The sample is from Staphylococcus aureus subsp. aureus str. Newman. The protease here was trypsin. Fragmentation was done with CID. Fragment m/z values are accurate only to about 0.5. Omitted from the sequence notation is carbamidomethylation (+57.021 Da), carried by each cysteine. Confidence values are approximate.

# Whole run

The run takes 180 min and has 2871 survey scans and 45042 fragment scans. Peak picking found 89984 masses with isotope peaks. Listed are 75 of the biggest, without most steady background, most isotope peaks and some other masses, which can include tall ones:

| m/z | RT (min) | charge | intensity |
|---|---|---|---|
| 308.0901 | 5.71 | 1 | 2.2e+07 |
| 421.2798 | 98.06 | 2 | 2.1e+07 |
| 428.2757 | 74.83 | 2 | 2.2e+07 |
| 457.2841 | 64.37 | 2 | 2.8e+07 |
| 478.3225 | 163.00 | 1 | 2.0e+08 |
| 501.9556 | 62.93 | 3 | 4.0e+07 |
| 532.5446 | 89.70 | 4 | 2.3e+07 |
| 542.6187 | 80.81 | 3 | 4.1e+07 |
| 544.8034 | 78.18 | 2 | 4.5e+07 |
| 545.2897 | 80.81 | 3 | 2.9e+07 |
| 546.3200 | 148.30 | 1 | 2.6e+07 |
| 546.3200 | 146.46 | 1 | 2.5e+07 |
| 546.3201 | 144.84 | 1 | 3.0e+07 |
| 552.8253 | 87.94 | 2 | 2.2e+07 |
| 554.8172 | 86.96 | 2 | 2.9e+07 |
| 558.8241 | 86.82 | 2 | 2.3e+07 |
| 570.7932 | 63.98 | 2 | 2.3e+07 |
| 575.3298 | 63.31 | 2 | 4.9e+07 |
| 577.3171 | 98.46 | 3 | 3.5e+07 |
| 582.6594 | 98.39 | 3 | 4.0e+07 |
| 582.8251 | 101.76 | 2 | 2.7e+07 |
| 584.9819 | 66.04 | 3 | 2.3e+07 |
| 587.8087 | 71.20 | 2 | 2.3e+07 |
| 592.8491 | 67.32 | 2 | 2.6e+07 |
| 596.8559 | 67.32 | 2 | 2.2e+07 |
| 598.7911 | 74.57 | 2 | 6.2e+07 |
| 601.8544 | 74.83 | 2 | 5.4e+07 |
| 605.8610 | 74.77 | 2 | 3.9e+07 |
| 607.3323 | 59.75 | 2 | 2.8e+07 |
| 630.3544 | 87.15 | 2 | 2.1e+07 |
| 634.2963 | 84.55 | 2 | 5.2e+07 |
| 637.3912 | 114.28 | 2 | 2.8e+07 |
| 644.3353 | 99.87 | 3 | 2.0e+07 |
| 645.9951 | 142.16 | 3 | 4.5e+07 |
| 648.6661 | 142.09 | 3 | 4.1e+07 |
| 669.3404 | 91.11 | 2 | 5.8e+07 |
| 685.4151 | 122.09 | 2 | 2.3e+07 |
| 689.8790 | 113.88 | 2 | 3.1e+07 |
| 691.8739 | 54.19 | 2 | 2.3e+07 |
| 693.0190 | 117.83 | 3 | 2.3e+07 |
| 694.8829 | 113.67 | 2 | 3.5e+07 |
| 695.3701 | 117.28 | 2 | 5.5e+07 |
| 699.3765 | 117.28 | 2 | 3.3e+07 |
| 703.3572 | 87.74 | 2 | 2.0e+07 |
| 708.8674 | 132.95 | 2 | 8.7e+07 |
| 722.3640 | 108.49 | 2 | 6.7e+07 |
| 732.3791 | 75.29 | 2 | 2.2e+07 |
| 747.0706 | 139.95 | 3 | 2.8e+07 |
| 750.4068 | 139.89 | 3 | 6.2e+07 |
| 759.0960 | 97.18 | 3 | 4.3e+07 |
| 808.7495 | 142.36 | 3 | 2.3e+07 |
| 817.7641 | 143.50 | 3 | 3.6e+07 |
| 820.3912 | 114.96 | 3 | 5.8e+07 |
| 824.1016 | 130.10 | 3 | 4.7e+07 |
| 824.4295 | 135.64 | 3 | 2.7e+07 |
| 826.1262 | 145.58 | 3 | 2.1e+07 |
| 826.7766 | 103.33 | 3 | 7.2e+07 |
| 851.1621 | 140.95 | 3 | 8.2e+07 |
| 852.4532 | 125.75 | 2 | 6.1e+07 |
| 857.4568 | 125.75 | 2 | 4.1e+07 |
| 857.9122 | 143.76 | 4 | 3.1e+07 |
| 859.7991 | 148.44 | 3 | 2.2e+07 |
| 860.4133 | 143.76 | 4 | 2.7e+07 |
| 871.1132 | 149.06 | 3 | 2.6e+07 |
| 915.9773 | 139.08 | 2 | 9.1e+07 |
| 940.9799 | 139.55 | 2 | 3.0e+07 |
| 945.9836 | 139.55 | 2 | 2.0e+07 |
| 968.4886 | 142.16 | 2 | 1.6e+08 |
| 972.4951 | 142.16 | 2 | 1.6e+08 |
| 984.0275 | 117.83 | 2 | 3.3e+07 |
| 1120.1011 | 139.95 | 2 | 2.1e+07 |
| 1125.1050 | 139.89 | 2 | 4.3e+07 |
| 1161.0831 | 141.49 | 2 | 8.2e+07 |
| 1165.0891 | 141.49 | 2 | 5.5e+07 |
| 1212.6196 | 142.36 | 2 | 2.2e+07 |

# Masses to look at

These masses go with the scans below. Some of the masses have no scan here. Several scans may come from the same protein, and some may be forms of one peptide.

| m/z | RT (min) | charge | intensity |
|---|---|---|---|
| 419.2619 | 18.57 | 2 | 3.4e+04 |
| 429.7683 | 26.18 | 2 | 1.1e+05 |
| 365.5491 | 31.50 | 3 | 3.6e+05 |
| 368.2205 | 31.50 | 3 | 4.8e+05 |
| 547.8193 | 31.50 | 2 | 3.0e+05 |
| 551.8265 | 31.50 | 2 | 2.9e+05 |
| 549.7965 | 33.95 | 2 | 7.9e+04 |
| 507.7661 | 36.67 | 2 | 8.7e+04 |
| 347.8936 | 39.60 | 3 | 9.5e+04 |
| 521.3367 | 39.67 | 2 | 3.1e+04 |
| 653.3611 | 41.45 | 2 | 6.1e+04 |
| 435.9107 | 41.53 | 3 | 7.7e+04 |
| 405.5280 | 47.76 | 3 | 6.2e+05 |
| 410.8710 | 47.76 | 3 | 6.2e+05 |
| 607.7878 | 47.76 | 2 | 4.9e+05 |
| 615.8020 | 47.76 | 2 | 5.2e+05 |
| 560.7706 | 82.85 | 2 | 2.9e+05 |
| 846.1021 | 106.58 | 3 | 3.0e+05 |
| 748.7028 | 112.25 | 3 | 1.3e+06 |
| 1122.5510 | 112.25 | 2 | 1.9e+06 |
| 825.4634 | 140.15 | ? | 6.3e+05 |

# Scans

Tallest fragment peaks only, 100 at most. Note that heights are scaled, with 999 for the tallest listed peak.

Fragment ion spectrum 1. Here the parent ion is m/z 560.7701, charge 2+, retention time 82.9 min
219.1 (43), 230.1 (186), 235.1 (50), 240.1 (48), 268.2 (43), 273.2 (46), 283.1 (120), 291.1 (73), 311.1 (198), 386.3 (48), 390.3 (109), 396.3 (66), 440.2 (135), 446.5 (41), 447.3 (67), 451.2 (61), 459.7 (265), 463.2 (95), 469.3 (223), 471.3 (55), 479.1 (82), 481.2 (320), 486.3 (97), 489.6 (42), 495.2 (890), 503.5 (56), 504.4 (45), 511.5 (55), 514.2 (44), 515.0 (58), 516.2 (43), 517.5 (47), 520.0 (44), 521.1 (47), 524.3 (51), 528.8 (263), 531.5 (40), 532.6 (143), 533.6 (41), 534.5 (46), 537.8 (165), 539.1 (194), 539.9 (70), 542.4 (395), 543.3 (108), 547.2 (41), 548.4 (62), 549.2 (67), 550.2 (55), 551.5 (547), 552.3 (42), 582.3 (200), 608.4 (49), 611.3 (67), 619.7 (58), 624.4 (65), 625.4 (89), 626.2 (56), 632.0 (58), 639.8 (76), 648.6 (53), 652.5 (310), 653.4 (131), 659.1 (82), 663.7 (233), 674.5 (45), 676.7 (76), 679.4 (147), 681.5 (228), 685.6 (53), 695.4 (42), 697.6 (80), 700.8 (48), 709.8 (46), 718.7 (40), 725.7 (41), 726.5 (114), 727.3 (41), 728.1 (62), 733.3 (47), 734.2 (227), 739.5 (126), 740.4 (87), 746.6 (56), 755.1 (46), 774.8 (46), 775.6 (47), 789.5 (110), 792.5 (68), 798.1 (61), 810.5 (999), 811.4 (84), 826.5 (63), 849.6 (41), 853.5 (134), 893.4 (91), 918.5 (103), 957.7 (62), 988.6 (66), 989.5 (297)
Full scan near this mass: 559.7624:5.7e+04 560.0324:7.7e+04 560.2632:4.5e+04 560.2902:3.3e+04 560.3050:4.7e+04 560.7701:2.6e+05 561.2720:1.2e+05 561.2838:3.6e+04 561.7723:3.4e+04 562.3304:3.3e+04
Peak identities:
283.1 → a2
311.1 → b2
440.2 → b3
459.7 → b7^2
469.3 → y4
495.2 → b8^2
539.1 → b4
551.5 → p-18^2
582.3 → y5
652.5 → b5
653.4 → b5 iso1
681.5 → y6
789.5 → b6
792.5 → y7-18
810.5 → y7
811.4 → y7 iso1
918.5 → b7
989.5 → b8
Rank 1: YM(ox)EVIHEAI - 99%
Protein: Aminotransferase, class V (NWMN_1616, A0A0H3K8Z8)

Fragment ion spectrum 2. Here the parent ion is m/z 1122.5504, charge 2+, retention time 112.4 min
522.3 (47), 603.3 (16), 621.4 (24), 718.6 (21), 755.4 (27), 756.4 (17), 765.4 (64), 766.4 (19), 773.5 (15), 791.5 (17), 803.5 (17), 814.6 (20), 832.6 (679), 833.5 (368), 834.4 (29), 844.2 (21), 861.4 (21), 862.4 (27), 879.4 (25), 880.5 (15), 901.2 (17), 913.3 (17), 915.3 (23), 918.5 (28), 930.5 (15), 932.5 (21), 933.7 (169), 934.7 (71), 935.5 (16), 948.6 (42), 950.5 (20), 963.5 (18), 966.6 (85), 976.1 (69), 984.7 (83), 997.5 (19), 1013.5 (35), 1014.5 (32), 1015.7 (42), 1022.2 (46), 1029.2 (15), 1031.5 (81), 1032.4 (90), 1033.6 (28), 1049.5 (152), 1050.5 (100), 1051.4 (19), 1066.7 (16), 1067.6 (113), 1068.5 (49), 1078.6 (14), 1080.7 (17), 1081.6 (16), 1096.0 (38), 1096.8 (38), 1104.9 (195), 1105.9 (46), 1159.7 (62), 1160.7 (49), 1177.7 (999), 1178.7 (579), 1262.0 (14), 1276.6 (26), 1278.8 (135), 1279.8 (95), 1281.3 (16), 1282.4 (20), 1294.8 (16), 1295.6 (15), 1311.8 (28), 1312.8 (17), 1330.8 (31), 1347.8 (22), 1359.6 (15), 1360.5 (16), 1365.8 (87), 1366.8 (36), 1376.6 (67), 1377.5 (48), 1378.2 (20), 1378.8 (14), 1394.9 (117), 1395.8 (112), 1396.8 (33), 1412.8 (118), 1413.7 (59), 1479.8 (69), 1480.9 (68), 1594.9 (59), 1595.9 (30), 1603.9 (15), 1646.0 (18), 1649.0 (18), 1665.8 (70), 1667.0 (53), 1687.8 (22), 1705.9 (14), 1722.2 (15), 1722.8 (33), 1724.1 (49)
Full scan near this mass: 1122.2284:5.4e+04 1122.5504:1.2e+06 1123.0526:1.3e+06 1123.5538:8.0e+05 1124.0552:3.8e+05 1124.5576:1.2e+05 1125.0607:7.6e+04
Peak identities:
522.3 → y4
621.4 → y5
765.4 → b7
766.4 → b7 iso1
814.6 → y7-18
832.6 → y7
833.5 → y7 iso1
861.4 → b8-18
862.4 → b8-17
879.4 → b8
880.5 → b8 iso1
933.7 → y8
934.7 → y8 iso1
966.6 → b9
984.7 → y18^2
1049.5 → b10-18
1067.6 → b10
1068.5 → b10 iso1
1080.7 → y9
1159.7 → y10-18
1177.7 → y10
1178.7 → y10 iso1
1278.8 → y11
1279.8 → y11 iso1
1347.8 → y12-18
1365.8 → y12
1366.8 → y12 iso1
1412.8 → b13
1413.7 → b13 iso1
1479.8 → y13
1480.9 → y13 iso1
1594.9 → y14
1595.9 → y14 iso1
1665.8 → y15
1667.0 → y15 iso1
1722.8 → b16
Rank 1: YISSQADNSTPFTPNVSLFR - 99%
Protein: Aminotransferase, class V (NWMN_1616, A0A0H3K8Z8)

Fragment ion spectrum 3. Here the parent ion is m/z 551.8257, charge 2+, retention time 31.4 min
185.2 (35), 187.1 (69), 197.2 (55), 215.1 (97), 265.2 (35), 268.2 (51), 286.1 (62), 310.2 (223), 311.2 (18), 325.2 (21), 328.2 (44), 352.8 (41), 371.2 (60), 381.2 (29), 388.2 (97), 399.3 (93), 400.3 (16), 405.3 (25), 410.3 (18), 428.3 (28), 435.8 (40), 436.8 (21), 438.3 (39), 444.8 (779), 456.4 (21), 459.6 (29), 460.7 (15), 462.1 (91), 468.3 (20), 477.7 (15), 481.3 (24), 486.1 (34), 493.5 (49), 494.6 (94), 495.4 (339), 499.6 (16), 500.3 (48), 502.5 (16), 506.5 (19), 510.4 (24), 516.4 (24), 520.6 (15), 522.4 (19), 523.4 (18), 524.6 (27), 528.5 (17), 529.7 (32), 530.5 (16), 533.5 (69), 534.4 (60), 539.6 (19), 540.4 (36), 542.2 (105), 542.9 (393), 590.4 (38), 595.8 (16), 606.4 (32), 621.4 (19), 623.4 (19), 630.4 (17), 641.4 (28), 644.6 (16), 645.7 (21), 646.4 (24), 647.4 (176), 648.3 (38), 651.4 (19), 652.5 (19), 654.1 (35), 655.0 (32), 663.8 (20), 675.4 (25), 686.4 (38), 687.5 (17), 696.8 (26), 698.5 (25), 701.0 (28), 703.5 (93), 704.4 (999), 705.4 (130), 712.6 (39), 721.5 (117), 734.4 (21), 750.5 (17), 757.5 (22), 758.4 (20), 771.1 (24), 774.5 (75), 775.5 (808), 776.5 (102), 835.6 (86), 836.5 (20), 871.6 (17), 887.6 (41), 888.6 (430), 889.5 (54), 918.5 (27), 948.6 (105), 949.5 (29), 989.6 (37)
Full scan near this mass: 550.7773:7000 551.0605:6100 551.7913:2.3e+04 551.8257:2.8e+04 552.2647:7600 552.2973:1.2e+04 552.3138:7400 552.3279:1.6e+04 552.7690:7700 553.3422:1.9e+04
Peak identities:
187.1 → a2
197.2 → b2-18
215.1 → b2
268.2 → y2
310.2 → b3-18
328.2 → b3
381.2 → b4-18
388.2 → y8^2 or y3-17
399.3 → b4
400.3 → b4 iso1
405.3 → y3
428.3 → a5
438.3 → b5-18
444.8 → y9^2
456.4 → b5
495.4 → y10^2
542.9 → p-18^2
590.4 → y5
641.4 → b7
647.4 → y6
648.3 → y6 iso1
686.4 → y7-18
698.5 → b8
704.4 → y7
705.4 → y7 iso1
775.5 → y8
776.5 → y8 iso1
835.6 → b9
836.5 → b9 iso1
888.6 → y9
889.5 → y9 iso1
948.6 → b10
949.5 → b10 iso1
989.6 → y10
Rank 1: ITIAGGQGHLK(+8) - 99%
Protein: Aminotransferase, class V (NWMN_1616, A0A0H3K8Z8)

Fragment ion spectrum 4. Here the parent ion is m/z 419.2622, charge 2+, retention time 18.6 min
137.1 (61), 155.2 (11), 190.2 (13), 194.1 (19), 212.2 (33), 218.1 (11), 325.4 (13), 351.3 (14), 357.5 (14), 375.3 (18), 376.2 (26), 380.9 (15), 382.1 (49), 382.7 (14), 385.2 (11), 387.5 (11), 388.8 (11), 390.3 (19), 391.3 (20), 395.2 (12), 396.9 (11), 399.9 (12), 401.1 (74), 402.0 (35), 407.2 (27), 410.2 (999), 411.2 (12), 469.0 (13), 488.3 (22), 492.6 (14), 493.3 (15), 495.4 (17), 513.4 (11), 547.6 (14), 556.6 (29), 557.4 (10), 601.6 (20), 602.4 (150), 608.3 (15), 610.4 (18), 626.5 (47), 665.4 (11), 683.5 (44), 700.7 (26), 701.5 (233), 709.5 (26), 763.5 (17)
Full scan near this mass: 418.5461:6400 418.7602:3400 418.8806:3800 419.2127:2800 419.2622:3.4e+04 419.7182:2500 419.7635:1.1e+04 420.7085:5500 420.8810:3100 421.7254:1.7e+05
Peak identities:
212.2 → y2
410.2 → p-18^2
488.3 → y4
602.4 → y5
626.5 → b5
683.5 → b6
701.5 → y6
Rank 1: K(+8)VNYIGK(+8) - 99%
Protein: Aminotransferase, class V (NWMN_1616, A0A0H3K8Z8)

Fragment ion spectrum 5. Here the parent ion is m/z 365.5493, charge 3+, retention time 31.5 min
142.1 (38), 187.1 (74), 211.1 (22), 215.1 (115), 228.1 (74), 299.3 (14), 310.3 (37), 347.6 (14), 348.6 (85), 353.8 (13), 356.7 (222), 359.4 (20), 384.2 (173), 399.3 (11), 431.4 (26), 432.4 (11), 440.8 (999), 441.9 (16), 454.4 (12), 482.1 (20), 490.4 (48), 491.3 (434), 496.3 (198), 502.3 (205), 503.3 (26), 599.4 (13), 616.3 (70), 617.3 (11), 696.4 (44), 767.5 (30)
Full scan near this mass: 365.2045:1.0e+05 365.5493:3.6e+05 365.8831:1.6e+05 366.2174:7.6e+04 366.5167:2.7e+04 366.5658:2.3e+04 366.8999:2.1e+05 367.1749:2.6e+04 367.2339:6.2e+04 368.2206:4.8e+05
Relative to scan 3, the neutral mass is about 8.01 Da lighter. The peaks in common include that scan's b2 and b4. Moved by the same mass, divided by the ion's charge: that scan's y7 to 696.4, y8 to 767.5, y9^2 to 440.8, y10^2 to 491.3.
Peak identities:
187.1 → a2
215.1 → b2
310.3 → b3-18
348.6 → y7^2
384.2 → y8^2
399.3 → b4
440.8 → y9^2
491.3 → y10^2
696.4 → y7
767.5 → y8
Rank 1: ITIAGGQGHLK - 99%
Protein: Aminotransferase, class V (NWMN_1616, A0A0H3K8Z8)

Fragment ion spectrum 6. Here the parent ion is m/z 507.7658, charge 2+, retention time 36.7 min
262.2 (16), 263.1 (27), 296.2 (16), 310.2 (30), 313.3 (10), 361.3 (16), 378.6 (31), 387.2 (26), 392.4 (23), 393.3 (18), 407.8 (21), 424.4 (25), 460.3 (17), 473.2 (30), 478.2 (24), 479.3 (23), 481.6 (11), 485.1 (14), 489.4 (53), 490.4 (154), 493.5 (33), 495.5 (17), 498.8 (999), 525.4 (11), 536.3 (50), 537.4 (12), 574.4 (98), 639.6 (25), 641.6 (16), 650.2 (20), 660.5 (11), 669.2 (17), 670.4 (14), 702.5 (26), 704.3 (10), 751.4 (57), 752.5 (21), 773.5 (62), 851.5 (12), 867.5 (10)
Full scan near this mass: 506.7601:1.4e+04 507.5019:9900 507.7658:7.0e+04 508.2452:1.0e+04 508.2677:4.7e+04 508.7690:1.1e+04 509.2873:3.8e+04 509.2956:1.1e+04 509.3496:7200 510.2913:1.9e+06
Peak identities:
310.2 → y2
387.2 → y6^2
424.4 → b4-17
473.2 → y3
498.8 → p-18^2
574.4 → y4
702.5 → y5
773.5 → y6
Rank 1: QIAQTYYK - 99%
Protein: Aminotransferase, class V (NWMN_1616, A0A0H3K8Z8)

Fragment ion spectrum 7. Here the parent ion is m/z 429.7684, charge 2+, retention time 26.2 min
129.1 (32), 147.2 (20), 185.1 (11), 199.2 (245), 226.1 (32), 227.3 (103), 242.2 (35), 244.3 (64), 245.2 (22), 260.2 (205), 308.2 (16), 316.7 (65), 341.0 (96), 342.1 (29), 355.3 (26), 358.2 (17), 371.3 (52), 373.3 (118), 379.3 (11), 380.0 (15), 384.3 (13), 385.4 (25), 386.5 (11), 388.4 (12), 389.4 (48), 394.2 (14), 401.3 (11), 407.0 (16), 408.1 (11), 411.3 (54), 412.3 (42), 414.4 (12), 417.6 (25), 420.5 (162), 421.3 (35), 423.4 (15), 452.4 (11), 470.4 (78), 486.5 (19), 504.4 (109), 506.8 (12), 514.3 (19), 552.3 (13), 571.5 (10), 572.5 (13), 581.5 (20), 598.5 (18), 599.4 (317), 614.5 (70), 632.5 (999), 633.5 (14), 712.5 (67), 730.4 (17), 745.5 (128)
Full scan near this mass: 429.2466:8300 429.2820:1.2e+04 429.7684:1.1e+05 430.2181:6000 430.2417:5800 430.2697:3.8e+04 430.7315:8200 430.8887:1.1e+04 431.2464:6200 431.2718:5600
Peak identities:
147.2 → y1
199.2 → a2
227.3 → b2
242.2 → y2-18
260.2 → y2
316.7 → y5^2
355.3 → b3
371.3 → y3-18
373.3 → y6^2
389.4 → y3
470.4 → b4
504.4 → y4
599.4 → b5
614.5 → y5-18
632.5 → y5
633.5 → y5 iso1
712.5 → b6
745.5 → y6
Rank 1: IIKDELK - 99%
Protein: Aminotransferase, class V (NWMN_1616, A0A0H3K8Z8)

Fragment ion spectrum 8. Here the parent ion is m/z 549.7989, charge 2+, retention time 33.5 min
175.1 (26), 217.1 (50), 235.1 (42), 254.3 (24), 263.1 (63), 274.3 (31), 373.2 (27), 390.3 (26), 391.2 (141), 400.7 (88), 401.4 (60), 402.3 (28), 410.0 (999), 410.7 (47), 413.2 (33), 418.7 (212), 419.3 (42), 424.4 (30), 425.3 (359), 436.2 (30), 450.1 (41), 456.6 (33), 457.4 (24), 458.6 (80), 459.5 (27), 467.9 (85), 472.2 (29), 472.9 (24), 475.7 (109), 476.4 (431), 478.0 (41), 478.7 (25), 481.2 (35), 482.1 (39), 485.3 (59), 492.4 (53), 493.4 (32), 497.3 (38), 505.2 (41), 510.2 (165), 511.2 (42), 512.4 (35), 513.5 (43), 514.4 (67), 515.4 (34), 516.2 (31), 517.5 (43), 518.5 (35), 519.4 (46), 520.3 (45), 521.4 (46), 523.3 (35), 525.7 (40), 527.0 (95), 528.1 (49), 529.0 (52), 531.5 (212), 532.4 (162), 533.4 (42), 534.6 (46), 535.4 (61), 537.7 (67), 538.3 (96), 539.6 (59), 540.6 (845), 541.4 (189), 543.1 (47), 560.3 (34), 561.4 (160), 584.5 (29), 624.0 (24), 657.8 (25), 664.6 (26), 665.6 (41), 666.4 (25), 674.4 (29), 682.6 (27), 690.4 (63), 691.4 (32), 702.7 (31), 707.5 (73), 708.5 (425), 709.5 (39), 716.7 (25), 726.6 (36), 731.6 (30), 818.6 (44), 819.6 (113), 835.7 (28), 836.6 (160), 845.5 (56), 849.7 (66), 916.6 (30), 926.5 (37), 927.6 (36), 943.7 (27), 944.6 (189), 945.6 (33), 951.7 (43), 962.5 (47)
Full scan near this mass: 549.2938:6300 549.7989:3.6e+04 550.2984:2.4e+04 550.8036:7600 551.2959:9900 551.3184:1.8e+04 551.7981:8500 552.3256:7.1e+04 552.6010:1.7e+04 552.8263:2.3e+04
Peak identities:
254.3 → y2
373.2 → b3-18
391.2 → b3
425.3 → y4
476.4 → y8^2
538.3 → b4
540.6 → p-18^2
561.4 → y5
674.4 → b5
708.5 → y6
709.5 → y6 iso1
819.6 → y7-17
836.6 → y7
845.5 → b7
926.5 → b8-18
944.6 → b8
945.6 → b8 iso1
951.7 → y8
Rank 1: FDQFK(+8)GNVK(+8) - 99%
Protein: UPF0337 protein SAV1625 (SAV1625, Q99TM4)

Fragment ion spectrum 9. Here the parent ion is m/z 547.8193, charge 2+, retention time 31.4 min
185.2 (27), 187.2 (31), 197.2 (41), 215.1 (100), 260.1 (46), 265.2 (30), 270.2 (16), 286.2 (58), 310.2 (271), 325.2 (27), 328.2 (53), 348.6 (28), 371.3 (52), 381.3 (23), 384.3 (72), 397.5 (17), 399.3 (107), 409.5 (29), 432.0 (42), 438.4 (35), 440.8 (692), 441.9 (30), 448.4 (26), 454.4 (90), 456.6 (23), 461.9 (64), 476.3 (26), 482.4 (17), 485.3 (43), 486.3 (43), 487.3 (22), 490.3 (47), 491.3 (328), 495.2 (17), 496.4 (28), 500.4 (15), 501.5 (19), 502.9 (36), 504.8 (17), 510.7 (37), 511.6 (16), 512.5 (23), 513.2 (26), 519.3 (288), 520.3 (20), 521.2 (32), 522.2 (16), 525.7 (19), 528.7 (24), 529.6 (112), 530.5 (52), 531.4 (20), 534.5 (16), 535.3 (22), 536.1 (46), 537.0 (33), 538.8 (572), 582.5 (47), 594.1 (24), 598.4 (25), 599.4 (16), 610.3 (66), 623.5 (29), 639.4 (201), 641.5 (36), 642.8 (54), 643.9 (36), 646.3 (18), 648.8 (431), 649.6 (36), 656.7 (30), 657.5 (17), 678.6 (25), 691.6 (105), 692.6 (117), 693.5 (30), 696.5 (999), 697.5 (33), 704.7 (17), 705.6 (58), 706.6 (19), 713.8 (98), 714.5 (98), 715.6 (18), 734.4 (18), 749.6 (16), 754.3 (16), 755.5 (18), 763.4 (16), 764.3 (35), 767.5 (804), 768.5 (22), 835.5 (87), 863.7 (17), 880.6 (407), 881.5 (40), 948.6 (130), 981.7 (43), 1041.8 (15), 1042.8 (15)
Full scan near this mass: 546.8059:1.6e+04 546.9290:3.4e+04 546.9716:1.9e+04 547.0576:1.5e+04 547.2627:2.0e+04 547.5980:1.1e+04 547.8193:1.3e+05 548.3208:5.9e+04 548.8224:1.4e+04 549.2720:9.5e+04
The same neutral mass as scan 5, in a different charge state and at about the same time. Recurring here: that scan's b2, b4, y7, y8, y8^2, y9^2 and y10^2.
Peak identities:
187.2 → a2
197.2 → b2-18
215.1 → b2
310.2 → b3-18
371.3 → a4
381.3 → b4-18
384.3 → y8^2
399.3 → b4
438.4 → b5-18
440.8 → y9^2
454.4 → y4
485.3 → a6
491.3 → y10^2
538.8 → p-18^2
623.5 → b7-18
639.4 → y6
641.5 → b7
696.5 → y7
697.5 → y7 iso1
767.5 → y8
768.5 → y8 iso1
835.5 → b9
880.6 → y9
881.5 → y9 iso1
948.6 → b10
981.7 → y10
Rank 1: ITIAGGQGHLK - 99%
Protein: Aminotransferase, class V (NWMN_1616, A0A0H3K8Z8)

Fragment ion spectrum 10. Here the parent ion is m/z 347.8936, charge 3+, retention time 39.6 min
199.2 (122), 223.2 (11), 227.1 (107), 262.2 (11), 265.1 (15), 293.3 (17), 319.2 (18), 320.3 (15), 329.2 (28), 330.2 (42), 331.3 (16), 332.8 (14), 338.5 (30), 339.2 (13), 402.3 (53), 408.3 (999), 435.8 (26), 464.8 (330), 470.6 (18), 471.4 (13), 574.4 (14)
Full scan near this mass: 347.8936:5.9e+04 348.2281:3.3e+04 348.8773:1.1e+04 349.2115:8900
Peak identities:
199.2 → a2
227.1 → b2
408.3 → y7^2
464.8 → y8^2
Rank 1: ILIQEGIKK - 99%
Protein: Putative TrmH family tRNA/rRNA methyltransferase (NWMN_0494, Q9AGT0) (or a close relative)

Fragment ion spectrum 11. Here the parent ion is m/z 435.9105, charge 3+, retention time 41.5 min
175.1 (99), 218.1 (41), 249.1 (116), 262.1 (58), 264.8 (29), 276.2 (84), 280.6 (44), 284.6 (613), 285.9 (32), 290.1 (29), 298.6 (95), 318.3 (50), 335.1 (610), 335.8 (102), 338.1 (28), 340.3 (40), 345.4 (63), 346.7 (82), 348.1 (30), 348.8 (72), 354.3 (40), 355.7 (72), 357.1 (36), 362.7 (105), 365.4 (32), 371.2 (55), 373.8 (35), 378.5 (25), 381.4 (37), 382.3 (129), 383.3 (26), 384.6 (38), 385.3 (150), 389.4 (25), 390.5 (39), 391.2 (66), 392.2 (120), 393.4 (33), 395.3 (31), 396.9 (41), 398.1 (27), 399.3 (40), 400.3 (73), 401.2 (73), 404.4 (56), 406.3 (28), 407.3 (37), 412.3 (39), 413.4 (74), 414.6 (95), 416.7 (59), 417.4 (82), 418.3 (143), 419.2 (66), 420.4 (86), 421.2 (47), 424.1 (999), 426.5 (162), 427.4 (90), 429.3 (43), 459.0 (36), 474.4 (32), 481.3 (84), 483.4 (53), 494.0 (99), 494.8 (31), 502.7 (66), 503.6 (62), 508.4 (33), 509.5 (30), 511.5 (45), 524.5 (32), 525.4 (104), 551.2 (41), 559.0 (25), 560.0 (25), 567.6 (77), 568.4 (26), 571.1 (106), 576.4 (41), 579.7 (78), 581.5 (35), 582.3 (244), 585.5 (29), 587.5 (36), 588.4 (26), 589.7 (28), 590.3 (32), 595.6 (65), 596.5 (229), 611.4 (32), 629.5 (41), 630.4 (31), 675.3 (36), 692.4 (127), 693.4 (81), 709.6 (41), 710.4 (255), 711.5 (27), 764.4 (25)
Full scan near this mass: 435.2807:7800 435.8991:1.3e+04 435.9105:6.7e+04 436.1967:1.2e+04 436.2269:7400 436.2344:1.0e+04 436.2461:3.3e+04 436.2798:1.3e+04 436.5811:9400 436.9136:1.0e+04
Peak identities:
298.6 → b5^2
318.3 → y2
346.7 → y5-18^2
362.7 → b6^2
382.3 → y6-18^2
412.3 → b3
481.3 → y3
525.4 → b4
571.1 → y9-18^2
582.3 → y4
596.5 → b5
692.4 → y5-18
710.4 → y5
711.5 → y5 iso1
Rank 1: FK(+8)QIAQTYYK(+8) - 99%
Protein: Aminotransferase, class V (NWMN_1616, A0A0H3K8Z8)

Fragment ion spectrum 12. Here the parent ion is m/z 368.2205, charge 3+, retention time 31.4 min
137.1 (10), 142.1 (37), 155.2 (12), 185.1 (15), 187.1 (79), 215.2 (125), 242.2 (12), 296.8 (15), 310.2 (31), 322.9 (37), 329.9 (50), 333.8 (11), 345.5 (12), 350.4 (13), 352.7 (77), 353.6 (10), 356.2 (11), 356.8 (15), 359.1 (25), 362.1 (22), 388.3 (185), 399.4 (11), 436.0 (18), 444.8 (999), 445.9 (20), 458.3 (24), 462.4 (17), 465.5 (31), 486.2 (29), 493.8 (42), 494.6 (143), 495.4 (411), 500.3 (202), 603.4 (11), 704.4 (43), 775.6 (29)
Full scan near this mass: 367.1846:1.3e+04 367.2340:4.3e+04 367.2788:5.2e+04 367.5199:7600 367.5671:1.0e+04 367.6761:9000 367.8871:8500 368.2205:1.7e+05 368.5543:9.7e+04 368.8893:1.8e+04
The same neutral mass as scan 3, in a different charge state and at about the same time. Shared peaks include scan 3's b2, y7, y8, y9^2 and y10^2.
Peak identities:
187.1 → a2
215.2 → b2
310.2 → b3-18
352.7 → y7^2
388.3 → y8^2 or y3-17
444.8 → y9^2
495.4 → y10^2
704.4 → y7
775.6 → y8
Rank 1: ITIAGGQGHLK(+8) - 99%
Protein: Aminotransferase, class V (NWMN_1616, A0A0H3K8Z8)

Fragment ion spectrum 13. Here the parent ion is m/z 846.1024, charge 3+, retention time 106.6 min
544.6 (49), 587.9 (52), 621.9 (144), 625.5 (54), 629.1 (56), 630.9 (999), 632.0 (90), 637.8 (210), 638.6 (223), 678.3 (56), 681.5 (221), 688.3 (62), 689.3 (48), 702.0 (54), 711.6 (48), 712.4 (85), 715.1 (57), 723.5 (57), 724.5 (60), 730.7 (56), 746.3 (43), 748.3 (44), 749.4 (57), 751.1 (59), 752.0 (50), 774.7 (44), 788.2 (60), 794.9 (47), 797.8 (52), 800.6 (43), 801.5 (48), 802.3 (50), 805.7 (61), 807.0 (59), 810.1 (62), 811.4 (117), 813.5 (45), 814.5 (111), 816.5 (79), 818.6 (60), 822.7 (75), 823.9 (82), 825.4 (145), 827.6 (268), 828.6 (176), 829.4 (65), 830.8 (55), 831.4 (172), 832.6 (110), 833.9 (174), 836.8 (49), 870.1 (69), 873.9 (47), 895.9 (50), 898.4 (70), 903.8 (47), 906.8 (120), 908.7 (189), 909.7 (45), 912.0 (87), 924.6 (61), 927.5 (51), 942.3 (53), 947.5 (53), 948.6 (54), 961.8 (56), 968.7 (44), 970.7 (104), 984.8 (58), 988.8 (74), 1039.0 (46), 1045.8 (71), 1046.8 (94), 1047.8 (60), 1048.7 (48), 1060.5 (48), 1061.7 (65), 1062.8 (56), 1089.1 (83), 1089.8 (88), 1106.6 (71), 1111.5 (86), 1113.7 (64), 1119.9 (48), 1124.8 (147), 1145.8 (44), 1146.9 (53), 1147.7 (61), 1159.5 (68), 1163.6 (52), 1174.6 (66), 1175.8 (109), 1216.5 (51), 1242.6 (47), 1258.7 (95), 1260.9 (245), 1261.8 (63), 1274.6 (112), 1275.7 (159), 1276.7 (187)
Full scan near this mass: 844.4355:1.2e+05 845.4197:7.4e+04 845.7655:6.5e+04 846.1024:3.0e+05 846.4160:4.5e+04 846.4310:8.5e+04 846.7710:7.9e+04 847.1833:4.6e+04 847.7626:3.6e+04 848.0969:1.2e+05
Peak identities:
630.9 → y12^2
681.5 → y13^2
712.4 → y6
811.4 → y7
908.7 → y8
909.7 → y8 iso1
1089.8 → y10-17
1111.5 → b20^2
1175.8 → b9
1258.7 → b10-18
1260.9 → y12
1261.8 → y12 iso1
1276.7 → b10
Rank 1: M(ox)YYHQPLLLTPGPTPVPDAIMR(+10) - 70%; else MYYHQPLLLTP(ox)GPTPVPDAIMR(+10) - 25%
Protein: Aminotransferase, class V (NWMN_1616, A0A0H3K8Z8)

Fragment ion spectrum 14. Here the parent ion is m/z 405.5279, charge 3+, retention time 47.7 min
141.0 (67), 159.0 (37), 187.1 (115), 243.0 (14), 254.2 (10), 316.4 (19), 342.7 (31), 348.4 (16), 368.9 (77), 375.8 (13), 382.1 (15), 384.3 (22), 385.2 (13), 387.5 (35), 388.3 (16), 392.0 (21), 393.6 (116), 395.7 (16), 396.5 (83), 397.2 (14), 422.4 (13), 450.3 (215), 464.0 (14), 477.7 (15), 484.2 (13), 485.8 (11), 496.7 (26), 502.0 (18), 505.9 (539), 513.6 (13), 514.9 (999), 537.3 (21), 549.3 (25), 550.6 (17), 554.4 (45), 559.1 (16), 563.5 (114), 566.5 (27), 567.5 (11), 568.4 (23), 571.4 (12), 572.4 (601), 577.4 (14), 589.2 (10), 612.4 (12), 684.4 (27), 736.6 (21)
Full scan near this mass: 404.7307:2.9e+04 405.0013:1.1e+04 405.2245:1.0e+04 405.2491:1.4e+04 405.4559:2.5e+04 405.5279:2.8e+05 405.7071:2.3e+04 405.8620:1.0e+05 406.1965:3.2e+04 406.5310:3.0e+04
Peak identities:
159.0 → a2
187.1 → b2
342.7 → y5^2
450.3 → y7^2
505.9 → y8-18^2
514.9 → y8^2
537.3 → y4
563.5 → y9-18^2
572.4 → y9^2
684.4 → y5
Rank 1: ADESKFDQFK - 99%
Protein: UPF0337 protein SAV1625 (SAV1625, Q99TM4)

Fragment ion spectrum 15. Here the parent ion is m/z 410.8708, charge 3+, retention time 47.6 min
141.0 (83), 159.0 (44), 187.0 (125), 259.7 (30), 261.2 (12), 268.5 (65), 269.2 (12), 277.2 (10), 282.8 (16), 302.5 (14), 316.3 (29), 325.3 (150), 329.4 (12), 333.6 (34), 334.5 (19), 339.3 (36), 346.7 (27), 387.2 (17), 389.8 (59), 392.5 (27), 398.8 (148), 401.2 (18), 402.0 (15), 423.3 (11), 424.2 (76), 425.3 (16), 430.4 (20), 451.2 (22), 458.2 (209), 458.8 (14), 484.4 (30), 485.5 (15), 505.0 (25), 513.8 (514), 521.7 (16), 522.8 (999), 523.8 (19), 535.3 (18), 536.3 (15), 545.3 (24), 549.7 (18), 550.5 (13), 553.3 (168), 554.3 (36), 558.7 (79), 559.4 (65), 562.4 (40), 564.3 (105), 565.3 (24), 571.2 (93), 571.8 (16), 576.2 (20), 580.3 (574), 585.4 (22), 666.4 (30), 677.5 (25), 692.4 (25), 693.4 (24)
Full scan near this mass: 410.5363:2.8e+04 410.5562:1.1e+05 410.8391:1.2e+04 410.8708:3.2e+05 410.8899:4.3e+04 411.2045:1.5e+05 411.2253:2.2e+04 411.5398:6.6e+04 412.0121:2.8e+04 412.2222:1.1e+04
Against scan 14, this peptide measures about 16.03 Da heavier. Recurring here: that scan's b2. Shifted by that mass, divided by the ion's charge: that scan's y7^2 to 458.2, y8^2 to 522.8, y9^2 to 580.3.
Peak identities:
187.0 → b2
316.3 → b3
346.7 → y5^2
458.2 → y7^2
513.8 → y8-18^2
522.8 → y8^2
545.3 → y4
580.3 → y9^2
692.4 → y5
Rank 1: ADESK(+8)FDQFK(+8) - 99%
Protein: UPF0337 protein SAV1625 (SAV1625, Q99TM4)

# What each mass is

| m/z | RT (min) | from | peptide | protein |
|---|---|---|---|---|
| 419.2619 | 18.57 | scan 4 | K(+8)VNYIGK(+8) | Aminotransferase, class V (A0A0H3K8Z8) |
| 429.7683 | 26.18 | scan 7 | IIKDELK | Aminotransferase, class V (A0A0H3K8Z8) |
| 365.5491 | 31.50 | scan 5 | ITIAGGQGHLK | Aminotransferase, class V (A0A0H3K8Z8) |
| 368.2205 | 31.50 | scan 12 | ITIAGGQGHLK(+8) | Aminotransferase, class V (A0A0H3K8Z8) |
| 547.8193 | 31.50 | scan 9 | ITIAGGQGHLK | Aminotransferase, class V (A0A0H3K8Z8) |
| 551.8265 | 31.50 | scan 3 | ITIAGGQGHLK(+8) | Aminotransferase, class V (A0A0H3K8Z8) |
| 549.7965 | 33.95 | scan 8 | FDQFK(+8)GNVK(+8) | SAV1625 |
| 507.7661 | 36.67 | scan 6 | QIAQTYYK | Aminotransferase, class V (A0A0H3K8Z8) |
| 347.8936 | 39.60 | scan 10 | ILIQEGIKK | NWMN_0494 (or a close relative) |
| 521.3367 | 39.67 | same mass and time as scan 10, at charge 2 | ILIQEGIKK | NWMN_0494 (or a close relative) |
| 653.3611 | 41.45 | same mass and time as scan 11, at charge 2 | FK(+8)QIAQTYYK(+8) | Aminotransferase, class V (A0A0H3K8Z8) |
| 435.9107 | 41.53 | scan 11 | FK(+8)QIAQTYYK(+8) | Aminotransferase, class V (A0A0H3K8Z8) |
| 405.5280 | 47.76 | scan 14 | ADESKFDQFK | SAV1625 |
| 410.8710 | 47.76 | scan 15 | ADESK(+8)FDQFK(+8) | SAV1625 |
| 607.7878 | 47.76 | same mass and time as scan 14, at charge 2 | ADESKFDQFK | SAV1625 |
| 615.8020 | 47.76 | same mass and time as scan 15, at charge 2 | ADESK(+8)FDQFK(+8) | SAV1625 |
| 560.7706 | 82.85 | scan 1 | YM(ox)EVIHEAI | Aminotransferase, class V (A0A0H3K8Z8) |
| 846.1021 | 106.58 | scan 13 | M(ox)YYHQPLLLTPGPTPVPDAIMR(+10) (site uncertain) | Aminotransferase, class V (A0A0H3K8Z8) |
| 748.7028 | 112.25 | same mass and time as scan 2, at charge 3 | YISSQADNSTPFTPNVSLFR | Aminotransferase, class V (A0A0H3K8Z8) |
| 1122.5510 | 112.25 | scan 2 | YISSQADNSTPFTPNVSLFR | Aminotransferase, class V (A0A0H3K8Z8) |
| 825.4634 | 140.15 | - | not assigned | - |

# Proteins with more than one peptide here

- Scans 1, 2, 3, 4, 5, 6, 7, 9, 11, 12 and 13: 8 peptides of Aminotransferase, class V (NWMN_1616, A0A0H3K8Z8). These scans cover residues 1-22, 94-103, 231-250, 313-319, 324-334, 367-373 and 378-386 of its 386 residues.
- Scans 8, 14 and 15: 2 peptides of UPF0337 protein SAV1625 (SAV1625, Q99TM4). These scans cover residues 2-15 of its 60 residues.